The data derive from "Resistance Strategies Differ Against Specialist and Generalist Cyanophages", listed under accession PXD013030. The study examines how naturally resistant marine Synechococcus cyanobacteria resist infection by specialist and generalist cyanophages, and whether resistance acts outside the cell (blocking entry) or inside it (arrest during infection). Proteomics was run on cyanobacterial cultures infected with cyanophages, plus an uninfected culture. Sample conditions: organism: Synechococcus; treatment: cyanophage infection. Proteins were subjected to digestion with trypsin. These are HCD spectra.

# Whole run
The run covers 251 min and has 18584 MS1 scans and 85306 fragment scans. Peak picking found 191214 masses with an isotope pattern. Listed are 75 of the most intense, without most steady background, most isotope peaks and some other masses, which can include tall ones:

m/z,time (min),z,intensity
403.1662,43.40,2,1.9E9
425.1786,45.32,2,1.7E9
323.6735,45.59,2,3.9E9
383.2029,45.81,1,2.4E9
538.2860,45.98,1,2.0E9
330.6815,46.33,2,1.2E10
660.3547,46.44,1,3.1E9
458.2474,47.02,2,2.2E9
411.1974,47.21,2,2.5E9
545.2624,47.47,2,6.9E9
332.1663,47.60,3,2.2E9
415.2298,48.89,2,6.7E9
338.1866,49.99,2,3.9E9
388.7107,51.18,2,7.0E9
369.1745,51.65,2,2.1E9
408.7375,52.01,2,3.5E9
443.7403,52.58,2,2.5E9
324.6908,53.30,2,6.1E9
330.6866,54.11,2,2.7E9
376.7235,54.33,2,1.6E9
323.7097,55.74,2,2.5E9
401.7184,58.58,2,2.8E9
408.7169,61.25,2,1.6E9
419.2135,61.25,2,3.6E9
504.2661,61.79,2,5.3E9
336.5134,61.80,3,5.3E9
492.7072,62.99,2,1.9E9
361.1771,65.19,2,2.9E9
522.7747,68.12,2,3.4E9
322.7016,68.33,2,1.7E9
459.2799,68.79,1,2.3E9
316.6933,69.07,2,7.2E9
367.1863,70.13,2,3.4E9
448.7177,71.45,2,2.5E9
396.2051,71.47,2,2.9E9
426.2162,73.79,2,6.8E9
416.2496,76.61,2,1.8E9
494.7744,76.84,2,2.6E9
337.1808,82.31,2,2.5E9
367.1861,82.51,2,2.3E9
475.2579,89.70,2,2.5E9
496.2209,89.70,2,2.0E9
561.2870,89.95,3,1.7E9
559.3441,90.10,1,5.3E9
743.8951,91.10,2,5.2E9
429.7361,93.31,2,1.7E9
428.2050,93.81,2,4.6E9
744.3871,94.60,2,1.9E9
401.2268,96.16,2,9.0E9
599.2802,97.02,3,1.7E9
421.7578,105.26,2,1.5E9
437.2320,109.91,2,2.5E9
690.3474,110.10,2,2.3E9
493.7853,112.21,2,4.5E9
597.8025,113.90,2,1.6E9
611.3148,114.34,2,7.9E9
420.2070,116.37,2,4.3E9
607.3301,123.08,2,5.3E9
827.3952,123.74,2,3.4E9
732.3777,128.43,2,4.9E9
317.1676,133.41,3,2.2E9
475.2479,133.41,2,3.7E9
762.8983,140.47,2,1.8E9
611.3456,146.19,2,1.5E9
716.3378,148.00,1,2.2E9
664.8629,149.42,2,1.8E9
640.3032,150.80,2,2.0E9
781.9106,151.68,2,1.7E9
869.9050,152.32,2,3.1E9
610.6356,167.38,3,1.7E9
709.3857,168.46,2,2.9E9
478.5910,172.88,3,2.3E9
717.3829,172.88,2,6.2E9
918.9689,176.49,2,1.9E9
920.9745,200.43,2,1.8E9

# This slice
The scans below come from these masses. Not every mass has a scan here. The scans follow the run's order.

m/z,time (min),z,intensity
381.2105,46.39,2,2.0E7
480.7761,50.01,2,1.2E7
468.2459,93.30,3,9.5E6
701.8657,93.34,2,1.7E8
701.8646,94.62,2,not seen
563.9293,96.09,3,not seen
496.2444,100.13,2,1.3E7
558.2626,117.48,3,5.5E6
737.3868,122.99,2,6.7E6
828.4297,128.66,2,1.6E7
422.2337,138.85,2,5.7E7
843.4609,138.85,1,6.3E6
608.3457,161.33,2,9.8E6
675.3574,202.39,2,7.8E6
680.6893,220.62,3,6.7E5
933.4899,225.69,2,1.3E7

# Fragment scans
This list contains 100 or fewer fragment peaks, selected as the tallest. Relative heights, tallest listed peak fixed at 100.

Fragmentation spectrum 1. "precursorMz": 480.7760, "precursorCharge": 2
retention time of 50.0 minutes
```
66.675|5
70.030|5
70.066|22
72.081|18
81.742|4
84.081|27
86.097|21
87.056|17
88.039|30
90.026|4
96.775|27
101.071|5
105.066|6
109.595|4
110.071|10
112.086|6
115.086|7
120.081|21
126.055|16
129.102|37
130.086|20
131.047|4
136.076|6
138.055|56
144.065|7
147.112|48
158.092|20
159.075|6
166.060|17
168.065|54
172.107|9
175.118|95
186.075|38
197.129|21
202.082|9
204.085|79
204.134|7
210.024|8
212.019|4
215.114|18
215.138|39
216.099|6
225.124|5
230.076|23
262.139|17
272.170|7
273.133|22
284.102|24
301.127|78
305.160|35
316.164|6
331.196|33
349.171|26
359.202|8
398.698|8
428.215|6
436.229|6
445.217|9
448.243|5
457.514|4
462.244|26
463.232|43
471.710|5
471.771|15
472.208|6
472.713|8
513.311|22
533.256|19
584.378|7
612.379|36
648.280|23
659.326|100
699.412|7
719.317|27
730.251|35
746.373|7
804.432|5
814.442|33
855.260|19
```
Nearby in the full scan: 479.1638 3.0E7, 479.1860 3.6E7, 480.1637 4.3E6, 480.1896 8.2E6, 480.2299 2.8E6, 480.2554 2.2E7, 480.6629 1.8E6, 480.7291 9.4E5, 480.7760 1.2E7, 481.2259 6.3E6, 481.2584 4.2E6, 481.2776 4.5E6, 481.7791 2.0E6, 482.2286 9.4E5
Annotation: [(147.112, "y1"), (262.139, "y2"), (349.171, "y3"), (448.243, "y4"), (804.432, "y8"), (513.311, "b5"), (612.379, "b6"), (699.412, "b7"), (814.442, "b8"), (129.102, "y1-H2O"), (130.086, "y1-NH3"), (316.164, "y6-NH3++"), (471.771, "p-H2O++"), (72.081, "immonium V"), (84.081, "immonium K-NH3"), (88.039, "immonium D"), (112.086, "immonium R-NH3")]
Potential peptides:
1) RVGTVVSDK (firm)

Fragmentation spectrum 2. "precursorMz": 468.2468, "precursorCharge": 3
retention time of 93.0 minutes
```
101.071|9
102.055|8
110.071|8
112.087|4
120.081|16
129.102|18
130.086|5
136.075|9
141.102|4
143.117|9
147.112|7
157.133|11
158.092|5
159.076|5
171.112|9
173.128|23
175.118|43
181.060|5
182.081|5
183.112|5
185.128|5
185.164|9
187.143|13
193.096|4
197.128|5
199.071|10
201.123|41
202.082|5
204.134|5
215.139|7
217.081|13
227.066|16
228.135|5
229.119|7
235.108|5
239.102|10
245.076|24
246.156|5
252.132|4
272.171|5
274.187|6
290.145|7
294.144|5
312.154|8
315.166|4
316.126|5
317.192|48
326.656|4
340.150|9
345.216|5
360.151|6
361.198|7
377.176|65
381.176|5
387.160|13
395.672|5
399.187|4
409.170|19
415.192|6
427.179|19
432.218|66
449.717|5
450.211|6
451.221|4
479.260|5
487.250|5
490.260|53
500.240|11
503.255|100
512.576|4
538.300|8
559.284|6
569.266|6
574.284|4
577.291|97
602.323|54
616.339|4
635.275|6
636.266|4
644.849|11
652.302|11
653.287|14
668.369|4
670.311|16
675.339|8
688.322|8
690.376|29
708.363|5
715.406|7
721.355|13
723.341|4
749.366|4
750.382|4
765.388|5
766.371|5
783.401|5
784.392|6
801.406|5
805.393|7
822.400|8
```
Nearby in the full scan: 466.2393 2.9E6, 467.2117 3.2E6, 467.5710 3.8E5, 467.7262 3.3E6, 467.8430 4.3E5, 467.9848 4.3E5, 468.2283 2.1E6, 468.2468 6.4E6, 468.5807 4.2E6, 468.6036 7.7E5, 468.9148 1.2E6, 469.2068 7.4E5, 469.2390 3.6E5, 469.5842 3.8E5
Annotation: [(175.118, "y1"), (246.156, "y2"), (317.192, "y3"), (432.218, "y4"), (503.255, "y5"), (252.132, "y5++"), (602.323, "y6"), (715.406, "y7"), (201.123, "b2"), (315.166, "b3"), (500.240, "b5"), (688.322, "b7"), (801.406, "b8"), (158.092, "y1-NH3"), (415.192, "y4-NH3"), (183.112, "b2-H2O"), (569.266, "b6-H2O"), (670.311, "b7-H2O"), (783.401, "b8-H2O"), (173.128, "a2"), (316.126, "internal SNN"), (387.160, "internal SNNA"), (112.087, "immonium R-NH3")]
Potential peptides:
1) ISNNASTIVAS[+27.9949]AAR (good)

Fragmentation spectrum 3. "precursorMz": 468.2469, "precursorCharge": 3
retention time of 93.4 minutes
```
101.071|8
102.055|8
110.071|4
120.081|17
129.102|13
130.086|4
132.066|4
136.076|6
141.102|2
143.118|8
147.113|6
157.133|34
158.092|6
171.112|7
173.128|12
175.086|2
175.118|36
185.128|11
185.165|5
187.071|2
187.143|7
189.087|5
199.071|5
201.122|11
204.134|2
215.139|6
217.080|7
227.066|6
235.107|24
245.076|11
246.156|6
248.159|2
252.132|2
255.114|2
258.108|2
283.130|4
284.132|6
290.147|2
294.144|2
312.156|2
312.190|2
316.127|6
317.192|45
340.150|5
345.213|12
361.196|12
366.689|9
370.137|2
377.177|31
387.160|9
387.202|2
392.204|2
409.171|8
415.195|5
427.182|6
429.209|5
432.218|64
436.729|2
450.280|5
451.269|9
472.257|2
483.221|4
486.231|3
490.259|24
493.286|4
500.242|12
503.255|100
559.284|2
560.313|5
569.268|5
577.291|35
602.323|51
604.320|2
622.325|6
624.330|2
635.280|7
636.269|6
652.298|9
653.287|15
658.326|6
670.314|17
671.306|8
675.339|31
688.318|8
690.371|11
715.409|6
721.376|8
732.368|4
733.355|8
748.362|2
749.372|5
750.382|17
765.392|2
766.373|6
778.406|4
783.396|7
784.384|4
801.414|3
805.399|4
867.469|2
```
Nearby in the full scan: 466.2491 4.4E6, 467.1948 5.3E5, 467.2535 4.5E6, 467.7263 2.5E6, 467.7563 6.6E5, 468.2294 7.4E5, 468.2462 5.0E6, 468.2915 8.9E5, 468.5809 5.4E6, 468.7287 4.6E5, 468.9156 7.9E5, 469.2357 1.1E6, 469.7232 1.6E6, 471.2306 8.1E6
The same precursor as scan 2 and at about the same time. Shared peaks include scan 2's y1, y2, y3, y4, y5, y5++, y6 and y7.
Annotation: [(175.118, "y1"), (246.156, "y2"), (317.192, "y3"), (432.218, "y4"), (503.255, "y5"), (252.132, "y5++"), (602.323, "y6"), (715.409, "y7"), (201.122, "b2"), (429.209, "b4"), (500.242, "b5"), (688.318, "b7"), (801.414, "b8"), (158.092, "y1-NH3"), (415.195, "y4-NH3"), (486.231, "y5-NH3"), (483.221, "b5-NH3"), (569.268, "b6-H2O"), (670.314, "b7-H2O"), (671.306, "b7-NH3"), (783.396, "b8-H2O"), (784.384, "b8-NH3"), (173.128, "a2"), (143.118, "internal VA-CO"), (171.112, "internal VA"), (187.071, "internal AS[+27.9949]"), (187.143, "internal TI-CO"), (189.087, "internal ST"), (215.139, "internal TI"), (258.108, "internal AS[+27.9949]A"), (316.127, "internal SNN"), (387.160, "internal SNNA")]
Potential peptides:
1) ISNNASTIVAS[+27.9949]AAR (good)

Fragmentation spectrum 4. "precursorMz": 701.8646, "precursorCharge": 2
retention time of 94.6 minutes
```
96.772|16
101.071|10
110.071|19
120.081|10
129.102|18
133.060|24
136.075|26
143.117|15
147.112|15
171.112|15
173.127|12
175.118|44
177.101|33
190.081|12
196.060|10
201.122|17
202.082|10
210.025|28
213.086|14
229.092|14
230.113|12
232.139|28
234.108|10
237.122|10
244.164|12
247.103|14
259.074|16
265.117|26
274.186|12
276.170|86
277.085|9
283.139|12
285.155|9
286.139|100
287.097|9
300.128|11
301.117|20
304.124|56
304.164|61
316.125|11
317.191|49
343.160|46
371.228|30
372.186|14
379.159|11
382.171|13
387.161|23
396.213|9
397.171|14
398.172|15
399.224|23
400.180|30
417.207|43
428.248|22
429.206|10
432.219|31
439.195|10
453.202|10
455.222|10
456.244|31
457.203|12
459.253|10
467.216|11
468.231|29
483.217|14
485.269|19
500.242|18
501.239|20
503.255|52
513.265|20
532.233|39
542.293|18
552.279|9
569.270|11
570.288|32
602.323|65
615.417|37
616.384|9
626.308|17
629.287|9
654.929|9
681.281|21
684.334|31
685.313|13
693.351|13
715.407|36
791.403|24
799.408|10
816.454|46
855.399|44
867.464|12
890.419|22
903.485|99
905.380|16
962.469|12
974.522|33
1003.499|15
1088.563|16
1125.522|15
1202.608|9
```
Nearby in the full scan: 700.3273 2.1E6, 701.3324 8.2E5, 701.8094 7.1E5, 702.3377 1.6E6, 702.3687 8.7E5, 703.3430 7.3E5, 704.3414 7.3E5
The same neutral mass as scan 2, at another charge, but 2 min later. Shared peaks include scan 2's b2, b5, y1, y3, y4, y5, y6 and y7.
Annotation: [(175.118, "y1"), (317.191, "y3"), (432.219, "y4"), (503.255, "y5"), (602.323, "y6"), (715.407, "y7"), (816.454, "y8"), (903.485, "y9"), (974.522, "y10"), (1088.563, "y11"), (1202.608, "y12"), (201.122, "b2"), (429.206, "b4"), (500.242, "b5"), (483.217, "b5-NH3"), (569.270, "b6-H2O"), (173.127, "a2"), (693.351, "p-NH3++"), (286.139, "internal VAS[+27.9949]"), (300.128, "internal NNA"), (316.125, "internal SNN"), (387.161, "internal SNNA"), (399.224, "internal IVAS[+27.9949]")]
Potential peptides:
1) ISNNASTIVAS[+27.9949]AAR (good)

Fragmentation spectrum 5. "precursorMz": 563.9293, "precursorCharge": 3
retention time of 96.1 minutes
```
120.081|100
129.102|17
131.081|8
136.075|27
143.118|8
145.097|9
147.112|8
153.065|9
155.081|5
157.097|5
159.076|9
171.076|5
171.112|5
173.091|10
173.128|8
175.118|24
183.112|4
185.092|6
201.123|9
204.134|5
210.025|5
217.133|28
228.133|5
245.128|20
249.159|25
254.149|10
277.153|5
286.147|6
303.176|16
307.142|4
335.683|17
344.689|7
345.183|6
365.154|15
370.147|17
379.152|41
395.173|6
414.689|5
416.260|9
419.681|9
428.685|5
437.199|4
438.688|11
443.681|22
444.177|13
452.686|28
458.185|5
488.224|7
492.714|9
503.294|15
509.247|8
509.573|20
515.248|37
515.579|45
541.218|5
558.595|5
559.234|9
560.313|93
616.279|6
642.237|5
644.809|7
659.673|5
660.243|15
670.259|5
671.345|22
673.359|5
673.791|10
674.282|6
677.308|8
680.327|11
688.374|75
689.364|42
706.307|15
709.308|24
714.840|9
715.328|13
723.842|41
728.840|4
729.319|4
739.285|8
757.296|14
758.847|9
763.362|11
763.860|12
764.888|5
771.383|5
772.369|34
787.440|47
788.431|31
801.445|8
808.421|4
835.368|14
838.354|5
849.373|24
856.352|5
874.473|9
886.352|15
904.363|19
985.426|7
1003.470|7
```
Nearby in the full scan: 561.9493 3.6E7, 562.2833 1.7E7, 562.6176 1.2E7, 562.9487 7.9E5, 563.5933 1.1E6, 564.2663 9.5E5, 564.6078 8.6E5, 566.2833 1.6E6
Annotation: [(147.112, "y1"), (204.134, "y2"), (835.368, "y7"), (616.279, "y11++"), (673.791, "y12++"), (709.308, "y13++"), (758.847, "y14++"), (173.091, "b2"), (129.102, "y1-H2O"), (677.308, "y13-CH4SO++"), (155.081, "b2-H2O"), (254.149, "b3-H2O"), (145.097, "a2")]
Potential peptides:
1) ATVADATSHPNWSM[+15.9949]GK picked at isotope +1 (fair)
2) ATVADATSHPNW[+15.9949]SMGK picked at isotope +1 (speculative)

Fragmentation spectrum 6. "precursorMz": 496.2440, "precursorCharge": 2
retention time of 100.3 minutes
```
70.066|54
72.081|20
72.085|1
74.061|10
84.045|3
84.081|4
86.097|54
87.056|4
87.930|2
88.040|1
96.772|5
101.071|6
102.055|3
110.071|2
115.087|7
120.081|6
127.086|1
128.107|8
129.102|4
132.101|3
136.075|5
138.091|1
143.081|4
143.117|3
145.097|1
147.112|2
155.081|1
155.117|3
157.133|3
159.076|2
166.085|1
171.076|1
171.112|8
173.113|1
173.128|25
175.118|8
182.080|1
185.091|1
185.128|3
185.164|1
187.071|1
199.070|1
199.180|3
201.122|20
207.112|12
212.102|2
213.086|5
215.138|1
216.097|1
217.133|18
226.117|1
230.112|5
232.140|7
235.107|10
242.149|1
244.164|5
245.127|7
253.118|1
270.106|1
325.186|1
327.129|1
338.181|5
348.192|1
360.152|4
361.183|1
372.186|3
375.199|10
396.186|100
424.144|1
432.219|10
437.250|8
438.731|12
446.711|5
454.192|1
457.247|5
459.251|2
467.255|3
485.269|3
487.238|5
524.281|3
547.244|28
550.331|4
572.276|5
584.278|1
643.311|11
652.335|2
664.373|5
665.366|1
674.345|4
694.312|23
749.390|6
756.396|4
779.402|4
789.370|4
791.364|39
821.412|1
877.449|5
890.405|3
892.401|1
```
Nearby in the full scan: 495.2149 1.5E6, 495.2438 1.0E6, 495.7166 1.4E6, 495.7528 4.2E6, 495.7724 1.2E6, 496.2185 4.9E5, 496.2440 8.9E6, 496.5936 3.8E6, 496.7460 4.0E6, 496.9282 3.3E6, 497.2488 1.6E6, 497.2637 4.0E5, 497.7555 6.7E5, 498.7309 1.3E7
Annotation: [(175.118, "y1"), (232.140, "y2"), (361.183, "y3"), (432.219, "y4"), (547.244, "y5"), (694.312, "y6"), (791.364, "y7"), (396.186, "y7++"), (446.711, "y8++"), (201.122, "b2"), (173.128, "a2"), (487.238, "p-H2O++"), (159.076, "internal DA-CO"), (187.071, "internal DA"), (217.133, "internal PF-CO"), (245.127, "internal PF"), (360.152, "internal PFD"), (70.066, "immonium P"), (72.081, "immonium V"), (74.061, "immonium T"), (84.045, "immonium E-H2O"), (88.040, "immonium D"), (102.055, "immonium E"), (120.081, "immonium F")]
Potential peptides:
1) VTPFDAEGR (firm)

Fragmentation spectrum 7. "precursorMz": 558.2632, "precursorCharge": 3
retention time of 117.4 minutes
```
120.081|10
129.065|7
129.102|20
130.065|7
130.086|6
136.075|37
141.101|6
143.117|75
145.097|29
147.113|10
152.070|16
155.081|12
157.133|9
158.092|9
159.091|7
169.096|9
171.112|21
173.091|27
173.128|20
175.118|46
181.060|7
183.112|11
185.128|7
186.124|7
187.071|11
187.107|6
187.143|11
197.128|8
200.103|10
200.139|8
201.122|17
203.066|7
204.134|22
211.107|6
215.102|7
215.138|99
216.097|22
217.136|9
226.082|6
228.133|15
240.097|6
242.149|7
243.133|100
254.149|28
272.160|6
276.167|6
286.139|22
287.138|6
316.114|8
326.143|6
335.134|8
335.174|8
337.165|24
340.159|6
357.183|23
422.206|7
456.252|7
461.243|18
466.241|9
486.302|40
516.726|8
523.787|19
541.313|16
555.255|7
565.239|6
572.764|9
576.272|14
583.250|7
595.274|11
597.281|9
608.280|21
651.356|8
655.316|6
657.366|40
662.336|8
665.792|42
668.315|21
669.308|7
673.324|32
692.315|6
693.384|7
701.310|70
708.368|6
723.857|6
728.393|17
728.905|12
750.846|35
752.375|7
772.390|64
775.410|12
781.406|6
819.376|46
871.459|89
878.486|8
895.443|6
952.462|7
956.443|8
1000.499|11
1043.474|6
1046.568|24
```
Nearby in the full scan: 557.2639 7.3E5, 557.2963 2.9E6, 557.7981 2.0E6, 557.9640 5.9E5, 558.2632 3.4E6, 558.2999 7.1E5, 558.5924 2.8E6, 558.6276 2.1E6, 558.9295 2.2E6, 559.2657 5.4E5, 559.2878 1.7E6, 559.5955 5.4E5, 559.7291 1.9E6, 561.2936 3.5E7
Annotation: [(147.113, "y1"), (204.134, "y2"), (335.174, "y3"), (422.206, "y4"), (608.280, "y5"), (819.376, "y7"), (956.443, "y8"), (1043.474, "y9"), (572.764, "y10++"), (665.792, "y12++"), (701.310, "y13++"), (750.846, "y14++"), (173.091, "b2"), (272.160, "b3"), (129.102, "y1-H2O"), (130.086, "y1-NH3"), (186.124, "y2-H2O"), (187.107, "y2-NH3"), (692.315, "y13-H2O++"), (155.081, "b2-H2O"), (254.149, "b3-H2O"), (145.097, "a2"), (286.139, "internal VAD"), (326.143, "internal TSH"), (159.091, "immonium W")]
Potential peptides:
1) ATVADATSHPNWSMGK (firm)

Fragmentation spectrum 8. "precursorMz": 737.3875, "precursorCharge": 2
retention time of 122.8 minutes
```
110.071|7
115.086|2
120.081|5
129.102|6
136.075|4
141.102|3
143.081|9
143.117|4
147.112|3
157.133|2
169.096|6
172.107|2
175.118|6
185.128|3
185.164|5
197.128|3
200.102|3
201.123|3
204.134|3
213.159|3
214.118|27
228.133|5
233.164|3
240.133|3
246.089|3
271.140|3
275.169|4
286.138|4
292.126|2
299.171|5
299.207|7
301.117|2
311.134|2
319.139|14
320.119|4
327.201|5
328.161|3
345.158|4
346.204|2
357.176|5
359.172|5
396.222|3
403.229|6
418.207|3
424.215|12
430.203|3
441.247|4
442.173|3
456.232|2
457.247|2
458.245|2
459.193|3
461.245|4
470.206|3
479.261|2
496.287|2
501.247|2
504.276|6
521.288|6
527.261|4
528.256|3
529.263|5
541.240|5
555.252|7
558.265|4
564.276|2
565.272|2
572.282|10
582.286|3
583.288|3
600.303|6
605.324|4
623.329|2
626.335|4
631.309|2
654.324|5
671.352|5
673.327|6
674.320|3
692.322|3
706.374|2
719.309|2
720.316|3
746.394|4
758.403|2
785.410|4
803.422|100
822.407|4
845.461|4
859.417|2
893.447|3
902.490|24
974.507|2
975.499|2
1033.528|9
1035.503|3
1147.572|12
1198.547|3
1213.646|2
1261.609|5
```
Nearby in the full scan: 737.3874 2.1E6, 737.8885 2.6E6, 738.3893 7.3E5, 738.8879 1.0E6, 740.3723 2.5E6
Annotation: none
Potential peptides: no peptide assigned

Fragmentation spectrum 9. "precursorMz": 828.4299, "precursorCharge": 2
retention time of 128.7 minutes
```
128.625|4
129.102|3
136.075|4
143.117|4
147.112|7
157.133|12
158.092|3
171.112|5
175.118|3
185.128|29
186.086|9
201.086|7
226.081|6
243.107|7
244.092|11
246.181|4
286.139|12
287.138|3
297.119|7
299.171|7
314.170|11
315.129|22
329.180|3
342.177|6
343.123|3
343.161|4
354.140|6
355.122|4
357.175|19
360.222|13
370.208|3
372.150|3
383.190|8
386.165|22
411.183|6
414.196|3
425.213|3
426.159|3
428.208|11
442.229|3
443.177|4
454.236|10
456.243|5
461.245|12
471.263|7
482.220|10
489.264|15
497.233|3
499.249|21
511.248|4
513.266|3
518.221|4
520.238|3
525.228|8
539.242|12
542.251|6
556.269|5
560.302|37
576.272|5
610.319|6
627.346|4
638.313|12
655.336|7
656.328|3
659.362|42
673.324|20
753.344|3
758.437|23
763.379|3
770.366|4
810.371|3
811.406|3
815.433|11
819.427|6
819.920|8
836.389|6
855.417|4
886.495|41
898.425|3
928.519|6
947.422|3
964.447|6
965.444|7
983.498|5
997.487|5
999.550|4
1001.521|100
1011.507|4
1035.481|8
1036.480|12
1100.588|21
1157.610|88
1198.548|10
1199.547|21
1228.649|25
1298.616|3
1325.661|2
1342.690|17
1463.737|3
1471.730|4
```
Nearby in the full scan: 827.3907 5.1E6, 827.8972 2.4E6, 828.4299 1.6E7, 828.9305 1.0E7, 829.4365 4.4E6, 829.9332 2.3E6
Annotation: [(147.112, "y1"), (246.181, "y2"), (360.222, "y3"), (489.264, "y4"), (560.302, "y5"), (758.437, "y7"), (886.495, "y9"), (1001.521, "y10"), (1100.588, "y11"), (1157.610, "y12"), (1228.649, "y13"), (1342.690, "y14"), (1471.730, "y15"), (185.128, "b2"), (314.170, "b3"), (428.208, "b4"), (499.249, "b5"), (556.269, "b6"), (655.336, "b7"), (770.366, "b8"), (898.425, "b10"), (997.487, "b11"), (129.102, "y1-H2O"), (1325.661, "y14-NH3"), (763.379, "y16-NH3++"), (411.183, "b4-NH3"), (482.220, "b5-NH3"), (539.242, "b6-NH3"), (638.313, "b7-NH3"), (753.344, "b8-NH3"), (157.133, "a2"), (627.346, "a7"), (819.427, "p-H2O++"), (819.920, "p-NH3++"), (143.117, "internal AV-CO"), (158.092, "internal NA-CO"), (171.112, "internal AV"), (186.086, "internal NA"), (201.086, "internal AE"), (226.081, "internal EN-H2O"), (243.107, "internal NAG"), (244.092, "internal EN"), (297.119, "internal AEN-H2O"), (315.129, "internal AEN"), (342.177, "internal NAGV"), (343.161, "internal ENV"), (372.150, "internal ENAG"), (386.165, "internal AENA"), (414.196, "internal VAEN")]
Potential peptides:
1) IAENAGVN[+0.9840]GAVVAENVK (firm)

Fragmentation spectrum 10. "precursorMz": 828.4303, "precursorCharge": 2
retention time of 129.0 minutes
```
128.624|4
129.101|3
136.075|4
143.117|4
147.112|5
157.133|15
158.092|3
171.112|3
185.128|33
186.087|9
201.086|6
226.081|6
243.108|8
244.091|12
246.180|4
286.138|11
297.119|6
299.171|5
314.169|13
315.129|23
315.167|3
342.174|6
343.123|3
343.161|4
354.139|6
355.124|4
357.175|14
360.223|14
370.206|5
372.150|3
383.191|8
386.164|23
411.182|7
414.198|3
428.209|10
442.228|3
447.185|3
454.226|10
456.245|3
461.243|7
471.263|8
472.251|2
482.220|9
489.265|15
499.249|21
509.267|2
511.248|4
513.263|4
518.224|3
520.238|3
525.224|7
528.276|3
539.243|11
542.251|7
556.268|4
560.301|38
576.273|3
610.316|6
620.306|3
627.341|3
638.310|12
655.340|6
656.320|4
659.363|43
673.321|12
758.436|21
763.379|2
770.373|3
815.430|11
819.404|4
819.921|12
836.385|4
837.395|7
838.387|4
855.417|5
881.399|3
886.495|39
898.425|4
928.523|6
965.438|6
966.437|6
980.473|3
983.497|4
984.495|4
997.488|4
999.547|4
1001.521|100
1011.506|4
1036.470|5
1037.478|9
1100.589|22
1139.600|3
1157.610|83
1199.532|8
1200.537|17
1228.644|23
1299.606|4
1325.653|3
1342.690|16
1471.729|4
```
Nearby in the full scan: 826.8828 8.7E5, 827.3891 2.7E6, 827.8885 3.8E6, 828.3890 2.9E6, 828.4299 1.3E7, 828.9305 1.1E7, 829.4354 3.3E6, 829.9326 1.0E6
Same precursor as scan 9 and at about the same time. Shared peaks include that scan's y7, y9, y10, y11, y12, y13, y14 and y15.
Annotation: [(147.112, "y1"), (246.180, "y2"), (360.223, "y3"), (489.265, "y4"), (560.301, "y5"), (659.363, "y6"), (758.436, "y7"), (886.495, "y9"), (1001.521, "y10"), (1100.589, "y11"), (1157.610, "y12"), (1228.644, "y13"), (1342.690, "y14"), (1471.729, "y15"), (185.128, "b2"), (314.169, "b3"), (428.209, "b4"), (499.249, "b5"), (556.268, "b6"), (655.340, "b7"), (898.425, "b10"), (997.488, "b11"), (129.101, "y1-H2O"), (984.495, "y10-NH3"), (1139.600, "y12-H2O"), (1325.653, "y14-NH3"), (763.379, "y16-NH3++"), (411.182, "b4-NH3"), (482.220, "b5-NH3"), (539.243, "b6-NH3"), (638.310, "b7-NH3"), (881.399, "b10-NH3"), (157.133, "a2"), (528.276, "a6"), (627.341, "a7"), (819.921, "p-NH3++"), (143.117, "internal AV-CO"), (158.092, "internal NA-CO"), (171.112, "internal AV"), (186.087, "internal NA"), (201.086, "internal AE"), (226.081, "internal EN-H2O"), (243.108, "internal NAG"), (244.091, "internal EN"), (297.119, "internal AEN-H2O"), (315.129, "internal AEN"), (342.174, "internal NAGV"), (343.161, "internal ENV"), (372.150, "internal ENAG"), (386.164, "internal AENA"), (414.198, "internal VAEN")]
Potential peptides:
1) IAENAGVN[+0.9840]GAVVAENVK (firm)

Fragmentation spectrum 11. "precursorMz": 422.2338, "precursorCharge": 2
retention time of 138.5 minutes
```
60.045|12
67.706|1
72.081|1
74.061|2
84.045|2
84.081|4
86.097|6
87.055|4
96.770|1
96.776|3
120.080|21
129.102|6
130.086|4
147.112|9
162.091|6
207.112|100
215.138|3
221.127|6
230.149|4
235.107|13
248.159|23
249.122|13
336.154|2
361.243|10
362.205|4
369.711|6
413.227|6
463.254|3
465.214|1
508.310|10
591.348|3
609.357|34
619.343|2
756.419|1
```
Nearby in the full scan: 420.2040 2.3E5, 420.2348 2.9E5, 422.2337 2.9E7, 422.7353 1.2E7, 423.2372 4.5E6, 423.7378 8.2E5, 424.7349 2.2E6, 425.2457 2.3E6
Annotation: [(147.112, "y1"), (248.159, "y2"), (361.243, "y3"), (508.310, "y4"), (609.357, "y5"), (756.419, "y6"), (235.107, "b2"), (336.154, "b3"), (129.102, "y1-H2O"), (130.086, "y1-NH3"), (230.149, "y2-H2O"), (591.348, "y5-H2O"), (369.711, "y6-H2O++"), (465.214, "b4-H2O"), (60.045, "a1"), (207.112, "a2"), (413.227, "p-H2O++"), (215.138, "internal IT"), (221.127, "internal FT-CO"), (249.122, "internal FT"), (362.205, "internal TFI"), (463.254, "internal TFIT"), (74.061, "immonium T"), (84.081, "immonium K-NH3"), (86.097, "immonium L/I"), (120.080, "immonium F")]
Potential peptides:
1) SFTFITK (firm)

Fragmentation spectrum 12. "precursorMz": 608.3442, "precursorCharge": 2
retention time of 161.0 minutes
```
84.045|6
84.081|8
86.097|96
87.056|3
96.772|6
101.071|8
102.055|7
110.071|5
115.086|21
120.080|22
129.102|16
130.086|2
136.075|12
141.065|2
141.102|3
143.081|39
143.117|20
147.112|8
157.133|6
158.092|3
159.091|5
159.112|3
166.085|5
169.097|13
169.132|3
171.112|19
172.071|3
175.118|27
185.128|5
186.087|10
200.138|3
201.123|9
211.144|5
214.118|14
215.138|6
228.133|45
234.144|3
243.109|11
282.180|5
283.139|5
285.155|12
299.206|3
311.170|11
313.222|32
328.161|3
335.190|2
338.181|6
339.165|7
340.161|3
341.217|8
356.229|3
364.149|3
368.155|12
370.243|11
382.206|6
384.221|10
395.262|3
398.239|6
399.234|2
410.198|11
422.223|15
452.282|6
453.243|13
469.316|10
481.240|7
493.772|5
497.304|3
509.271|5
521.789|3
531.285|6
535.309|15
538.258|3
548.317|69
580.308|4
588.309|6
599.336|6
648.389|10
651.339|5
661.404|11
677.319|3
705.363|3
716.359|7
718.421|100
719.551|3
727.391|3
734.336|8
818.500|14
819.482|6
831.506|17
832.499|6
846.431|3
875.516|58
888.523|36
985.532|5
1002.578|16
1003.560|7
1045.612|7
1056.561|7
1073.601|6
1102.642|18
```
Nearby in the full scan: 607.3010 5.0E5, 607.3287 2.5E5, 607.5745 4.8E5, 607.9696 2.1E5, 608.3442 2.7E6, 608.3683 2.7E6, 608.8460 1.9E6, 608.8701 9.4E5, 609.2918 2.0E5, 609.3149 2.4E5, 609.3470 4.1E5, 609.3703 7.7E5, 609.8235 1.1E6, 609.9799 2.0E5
Annotation: [(175.118, "y1"), (338.181, "y2"), (548.317, "y4"), (661.404, "y5"), (718.421, "y6"), (831.506, "y7"), (888.523, "y8"), (1002.578, "y9"), (1073.601, "y10"), (143.081, "b2"), (214.118, "b3"), (328.161, "b4"), (158.092, "y1-NH3"), (531.285, "y4-NH3"), (368.155, "b5-NH3"), (481.240, "b6-NH3"), (538.258, "b7-NH3"), (651.339, "b8-NH3"), (115.086, "a2"), (599.336, "p-H2O++"), (143.117, "internal GL-CO"), (171.112, "internal GL"), (172.071, "internal NG"), (186.087, "internal AN"), (211.144, "internal LP"), (228.133, "internal GLG"), (243.109, "internal ANG"), (285.155, "internal NGL"), (341.217, "internal GLGL"), (86.097, "immonium L/I"), (87.056, "immonium N"), (136.075, "immonium Y")]
Potential peptides:
1) AAANGLGLPLYR (firm)

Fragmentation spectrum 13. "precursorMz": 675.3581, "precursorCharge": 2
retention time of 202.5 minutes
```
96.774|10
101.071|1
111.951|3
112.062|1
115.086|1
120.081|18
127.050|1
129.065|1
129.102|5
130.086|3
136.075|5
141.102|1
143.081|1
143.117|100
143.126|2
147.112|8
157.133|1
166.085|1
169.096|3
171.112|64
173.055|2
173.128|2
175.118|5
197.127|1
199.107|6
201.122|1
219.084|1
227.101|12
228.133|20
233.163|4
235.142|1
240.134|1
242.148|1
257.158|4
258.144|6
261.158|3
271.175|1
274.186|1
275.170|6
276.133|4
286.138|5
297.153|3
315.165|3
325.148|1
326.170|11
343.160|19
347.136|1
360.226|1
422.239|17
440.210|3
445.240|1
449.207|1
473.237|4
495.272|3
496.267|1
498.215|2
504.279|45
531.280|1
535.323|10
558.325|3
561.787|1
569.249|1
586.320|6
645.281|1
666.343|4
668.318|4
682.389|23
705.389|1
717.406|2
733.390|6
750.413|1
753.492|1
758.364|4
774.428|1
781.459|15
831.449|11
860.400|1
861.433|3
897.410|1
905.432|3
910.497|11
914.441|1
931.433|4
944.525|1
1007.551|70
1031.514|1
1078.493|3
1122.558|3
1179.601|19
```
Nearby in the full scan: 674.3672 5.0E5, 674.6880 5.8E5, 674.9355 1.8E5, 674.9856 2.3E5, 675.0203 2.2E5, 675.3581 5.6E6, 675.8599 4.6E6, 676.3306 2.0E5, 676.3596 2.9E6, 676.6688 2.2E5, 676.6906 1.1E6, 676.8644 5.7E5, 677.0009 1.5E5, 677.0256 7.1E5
Annotation: [(147.112, "y1"), (275.170, "y2"), (422.239, "y3"), (535.323, "y4"), (682.389, "y5"), (781.459, "y6"), (910.497, "y7"), (1007.551, "y8"), (504.279, "y8++"), (561.787, "y9++"), (1179.601, "y10"), (171.112, "b2"), (228.133, "b3"), (343.160, "b4"), (440.210, "b5"), (569.249, "b6"), (668.318, "b7"), (129.102, "y1-H2O"), (130.086, "y1-NH3"), (257.158, "y2-H2O"), (258.144, "y2-NH3"), (495.272, "y8-H2O++"), (325.148, "b4-H2O"), (143.117, "a2"), (315.165, "a4"), (666.343, "p-H2O++"), (173.055, "internal GD"), (199.107, "internal PE-CO"), (227.101, "internal PE"), (233.163, "internal FL-CO"), (261.158, "internal FL"), (276.133, "internal FQ"), (286.138, "internal LGD"), (326.170, "internal PEV"), (360.226, "internal VFL"), (473.237, "internal PEVF"), (586.320, "internal PEVFL"), (733.390, "internal PEVFLF"), (101.071, "immonium Q"), (120.081, "immonium F")]
Potential peptides:
1) GLGDPEVFLFQK (firm)

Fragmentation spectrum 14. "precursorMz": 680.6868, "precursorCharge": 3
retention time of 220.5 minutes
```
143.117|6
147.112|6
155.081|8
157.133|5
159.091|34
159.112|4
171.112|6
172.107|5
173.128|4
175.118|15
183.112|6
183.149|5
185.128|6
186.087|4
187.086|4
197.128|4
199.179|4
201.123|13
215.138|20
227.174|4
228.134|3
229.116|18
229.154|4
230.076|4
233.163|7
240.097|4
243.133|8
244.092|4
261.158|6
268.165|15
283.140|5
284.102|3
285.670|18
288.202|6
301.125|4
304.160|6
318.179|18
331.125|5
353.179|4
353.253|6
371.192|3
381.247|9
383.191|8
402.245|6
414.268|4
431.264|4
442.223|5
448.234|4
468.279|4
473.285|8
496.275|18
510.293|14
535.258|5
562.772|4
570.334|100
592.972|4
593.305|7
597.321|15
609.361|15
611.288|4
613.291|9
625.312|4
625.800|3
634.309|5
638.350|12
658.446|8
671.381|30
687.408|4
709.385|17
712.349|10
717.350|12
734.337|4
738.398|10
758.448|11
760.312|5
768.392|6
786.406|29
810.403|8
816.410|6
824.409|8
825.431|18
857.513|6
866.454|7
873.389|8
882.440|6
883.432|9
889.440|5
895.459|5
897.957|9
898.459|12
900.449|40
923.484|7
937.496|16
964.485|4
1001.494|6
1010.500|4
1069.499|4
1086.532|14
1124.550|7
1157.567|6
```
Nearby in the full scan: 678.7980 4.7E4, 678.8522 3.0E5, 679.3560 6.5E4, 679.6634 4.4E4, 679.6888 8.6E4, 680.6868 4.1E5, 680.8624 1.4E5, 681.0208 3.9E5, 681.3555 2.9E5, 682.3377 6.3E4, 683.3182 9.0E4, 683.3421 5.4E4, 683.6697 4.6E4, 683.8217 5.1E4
Annotation: none
Potential peptides: not identified

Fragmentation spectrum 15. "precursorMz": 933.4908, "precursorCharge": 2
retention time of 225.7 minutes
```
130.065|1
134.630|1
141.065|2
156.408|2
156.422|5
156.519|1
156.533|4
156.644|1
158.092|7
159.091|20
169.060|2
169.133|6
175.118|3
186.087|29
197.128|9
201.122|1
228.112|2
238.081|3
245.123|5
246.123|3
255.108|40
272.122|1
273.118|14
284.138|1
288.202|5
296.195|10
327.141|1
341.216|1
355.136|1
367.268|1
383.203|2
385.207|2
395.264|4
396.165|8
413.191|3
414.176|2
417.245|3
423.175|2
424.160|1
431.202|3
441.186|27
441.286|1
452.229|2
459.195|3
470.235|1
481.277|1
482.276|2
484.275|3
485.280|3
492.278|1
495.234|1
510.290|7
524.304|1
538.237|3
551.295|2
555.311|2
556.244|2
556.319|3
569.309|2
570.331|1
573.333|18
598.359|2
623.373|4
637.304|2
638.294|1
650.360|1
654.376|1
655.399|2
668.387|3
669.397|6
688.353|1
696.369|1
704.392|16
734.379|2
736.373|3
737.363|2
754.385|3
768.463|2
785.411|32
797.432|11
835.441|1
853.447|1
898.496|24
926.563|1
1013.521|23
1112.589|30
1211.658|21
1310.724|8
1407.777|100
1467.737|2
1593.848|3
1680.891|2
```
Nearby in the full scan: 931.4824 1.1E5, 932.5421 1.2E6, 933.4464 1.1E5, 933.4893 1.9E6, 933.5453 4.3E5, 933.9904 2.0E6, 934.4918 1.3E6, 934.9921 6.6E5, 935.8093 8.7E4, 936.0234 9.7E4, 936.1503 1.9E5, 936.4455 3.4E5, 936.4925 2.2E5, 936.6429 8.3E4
Annotation: [(175.118, "y1"), (288.202, "y2"), (417.245, "y3"), (573.333, "y5"), (688.353, "y6"), (785.411, "y7"), (898.496, "y8"), (1013.521, "y9"), (1112.589, "y10"), (1211.658, "y11"), (1310.724, "y12"), (1407.777, "y13"), (704.392, "y13++"), (1593.848, "y14"), (797.432, "y14++"), (1680.891, "y15"), (186.087, "b2"), (273.118, "b3"), (459.195, "b4"), (556.244, "b5"), (754.385, "b7"), (853.447, "b8"), (169.060, "b2-NH3"), (255.108, "b3-H2O"), (441.186, "b4-H2O"), (538.237, "b5-H2O"), (637.304, "b6-H2O"), (638.294, "b6-NH3"), (736.373, "b7-H2O"), (737.363, "b7-NH3"), (835.441, "b8-H2O"), (158.092, "a2"), (245.123, "a3"), (431.202, "a4"), (169.133, "internal PV-CO"), (197.128, "internal PV"), (272.122, "internal DGV"), (284.138, "internal WP"), (296.195, "internal PVV"), (383.203, "internal WPV"), (395.264, "internal PVVV"), (470.235, "internal SWPV"), (482.276, "internal WPVV"), (510.290, "internal PVVVD"), (623.373, "internal PVVVDL"), (159.091, "immonium W")]
Potential peptides:
1) NASWPVVVDLPDGVELR (firm)

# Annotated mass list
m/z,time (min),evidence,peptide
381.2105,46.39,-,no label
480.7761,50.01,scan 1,RVGTVVSDK
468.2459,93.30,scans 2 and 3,ISNNASTIVAS[+27.9949]AAR
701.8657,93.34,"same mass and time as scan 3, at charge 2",ISNNASTIVAS[+27.9949]AAR
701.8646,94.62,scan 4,ISNNASTIVAS[+27.9949]AAR
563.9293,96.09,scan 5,ATVADATSHPNWSM[+15.9949]GK picked at isotope +1 (uncertain)
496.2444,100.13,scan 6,VTPFDAEGR
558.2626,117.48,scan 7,ATVADATSHPNWSMGK
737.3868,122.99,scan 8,no label
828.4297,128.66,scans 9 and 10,IAENAGVN[+0.9840]GAVVAENVK
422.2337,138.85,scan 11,SFTFITK
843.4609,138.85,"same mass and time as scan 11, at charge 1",SFTFITK
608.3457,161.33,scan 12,AAANGLGLPLYR
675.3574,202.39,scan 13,GLGDPEVFLFQK
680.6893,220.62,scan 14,no label
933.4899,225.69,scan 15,NASWPVVVDLPDGVELR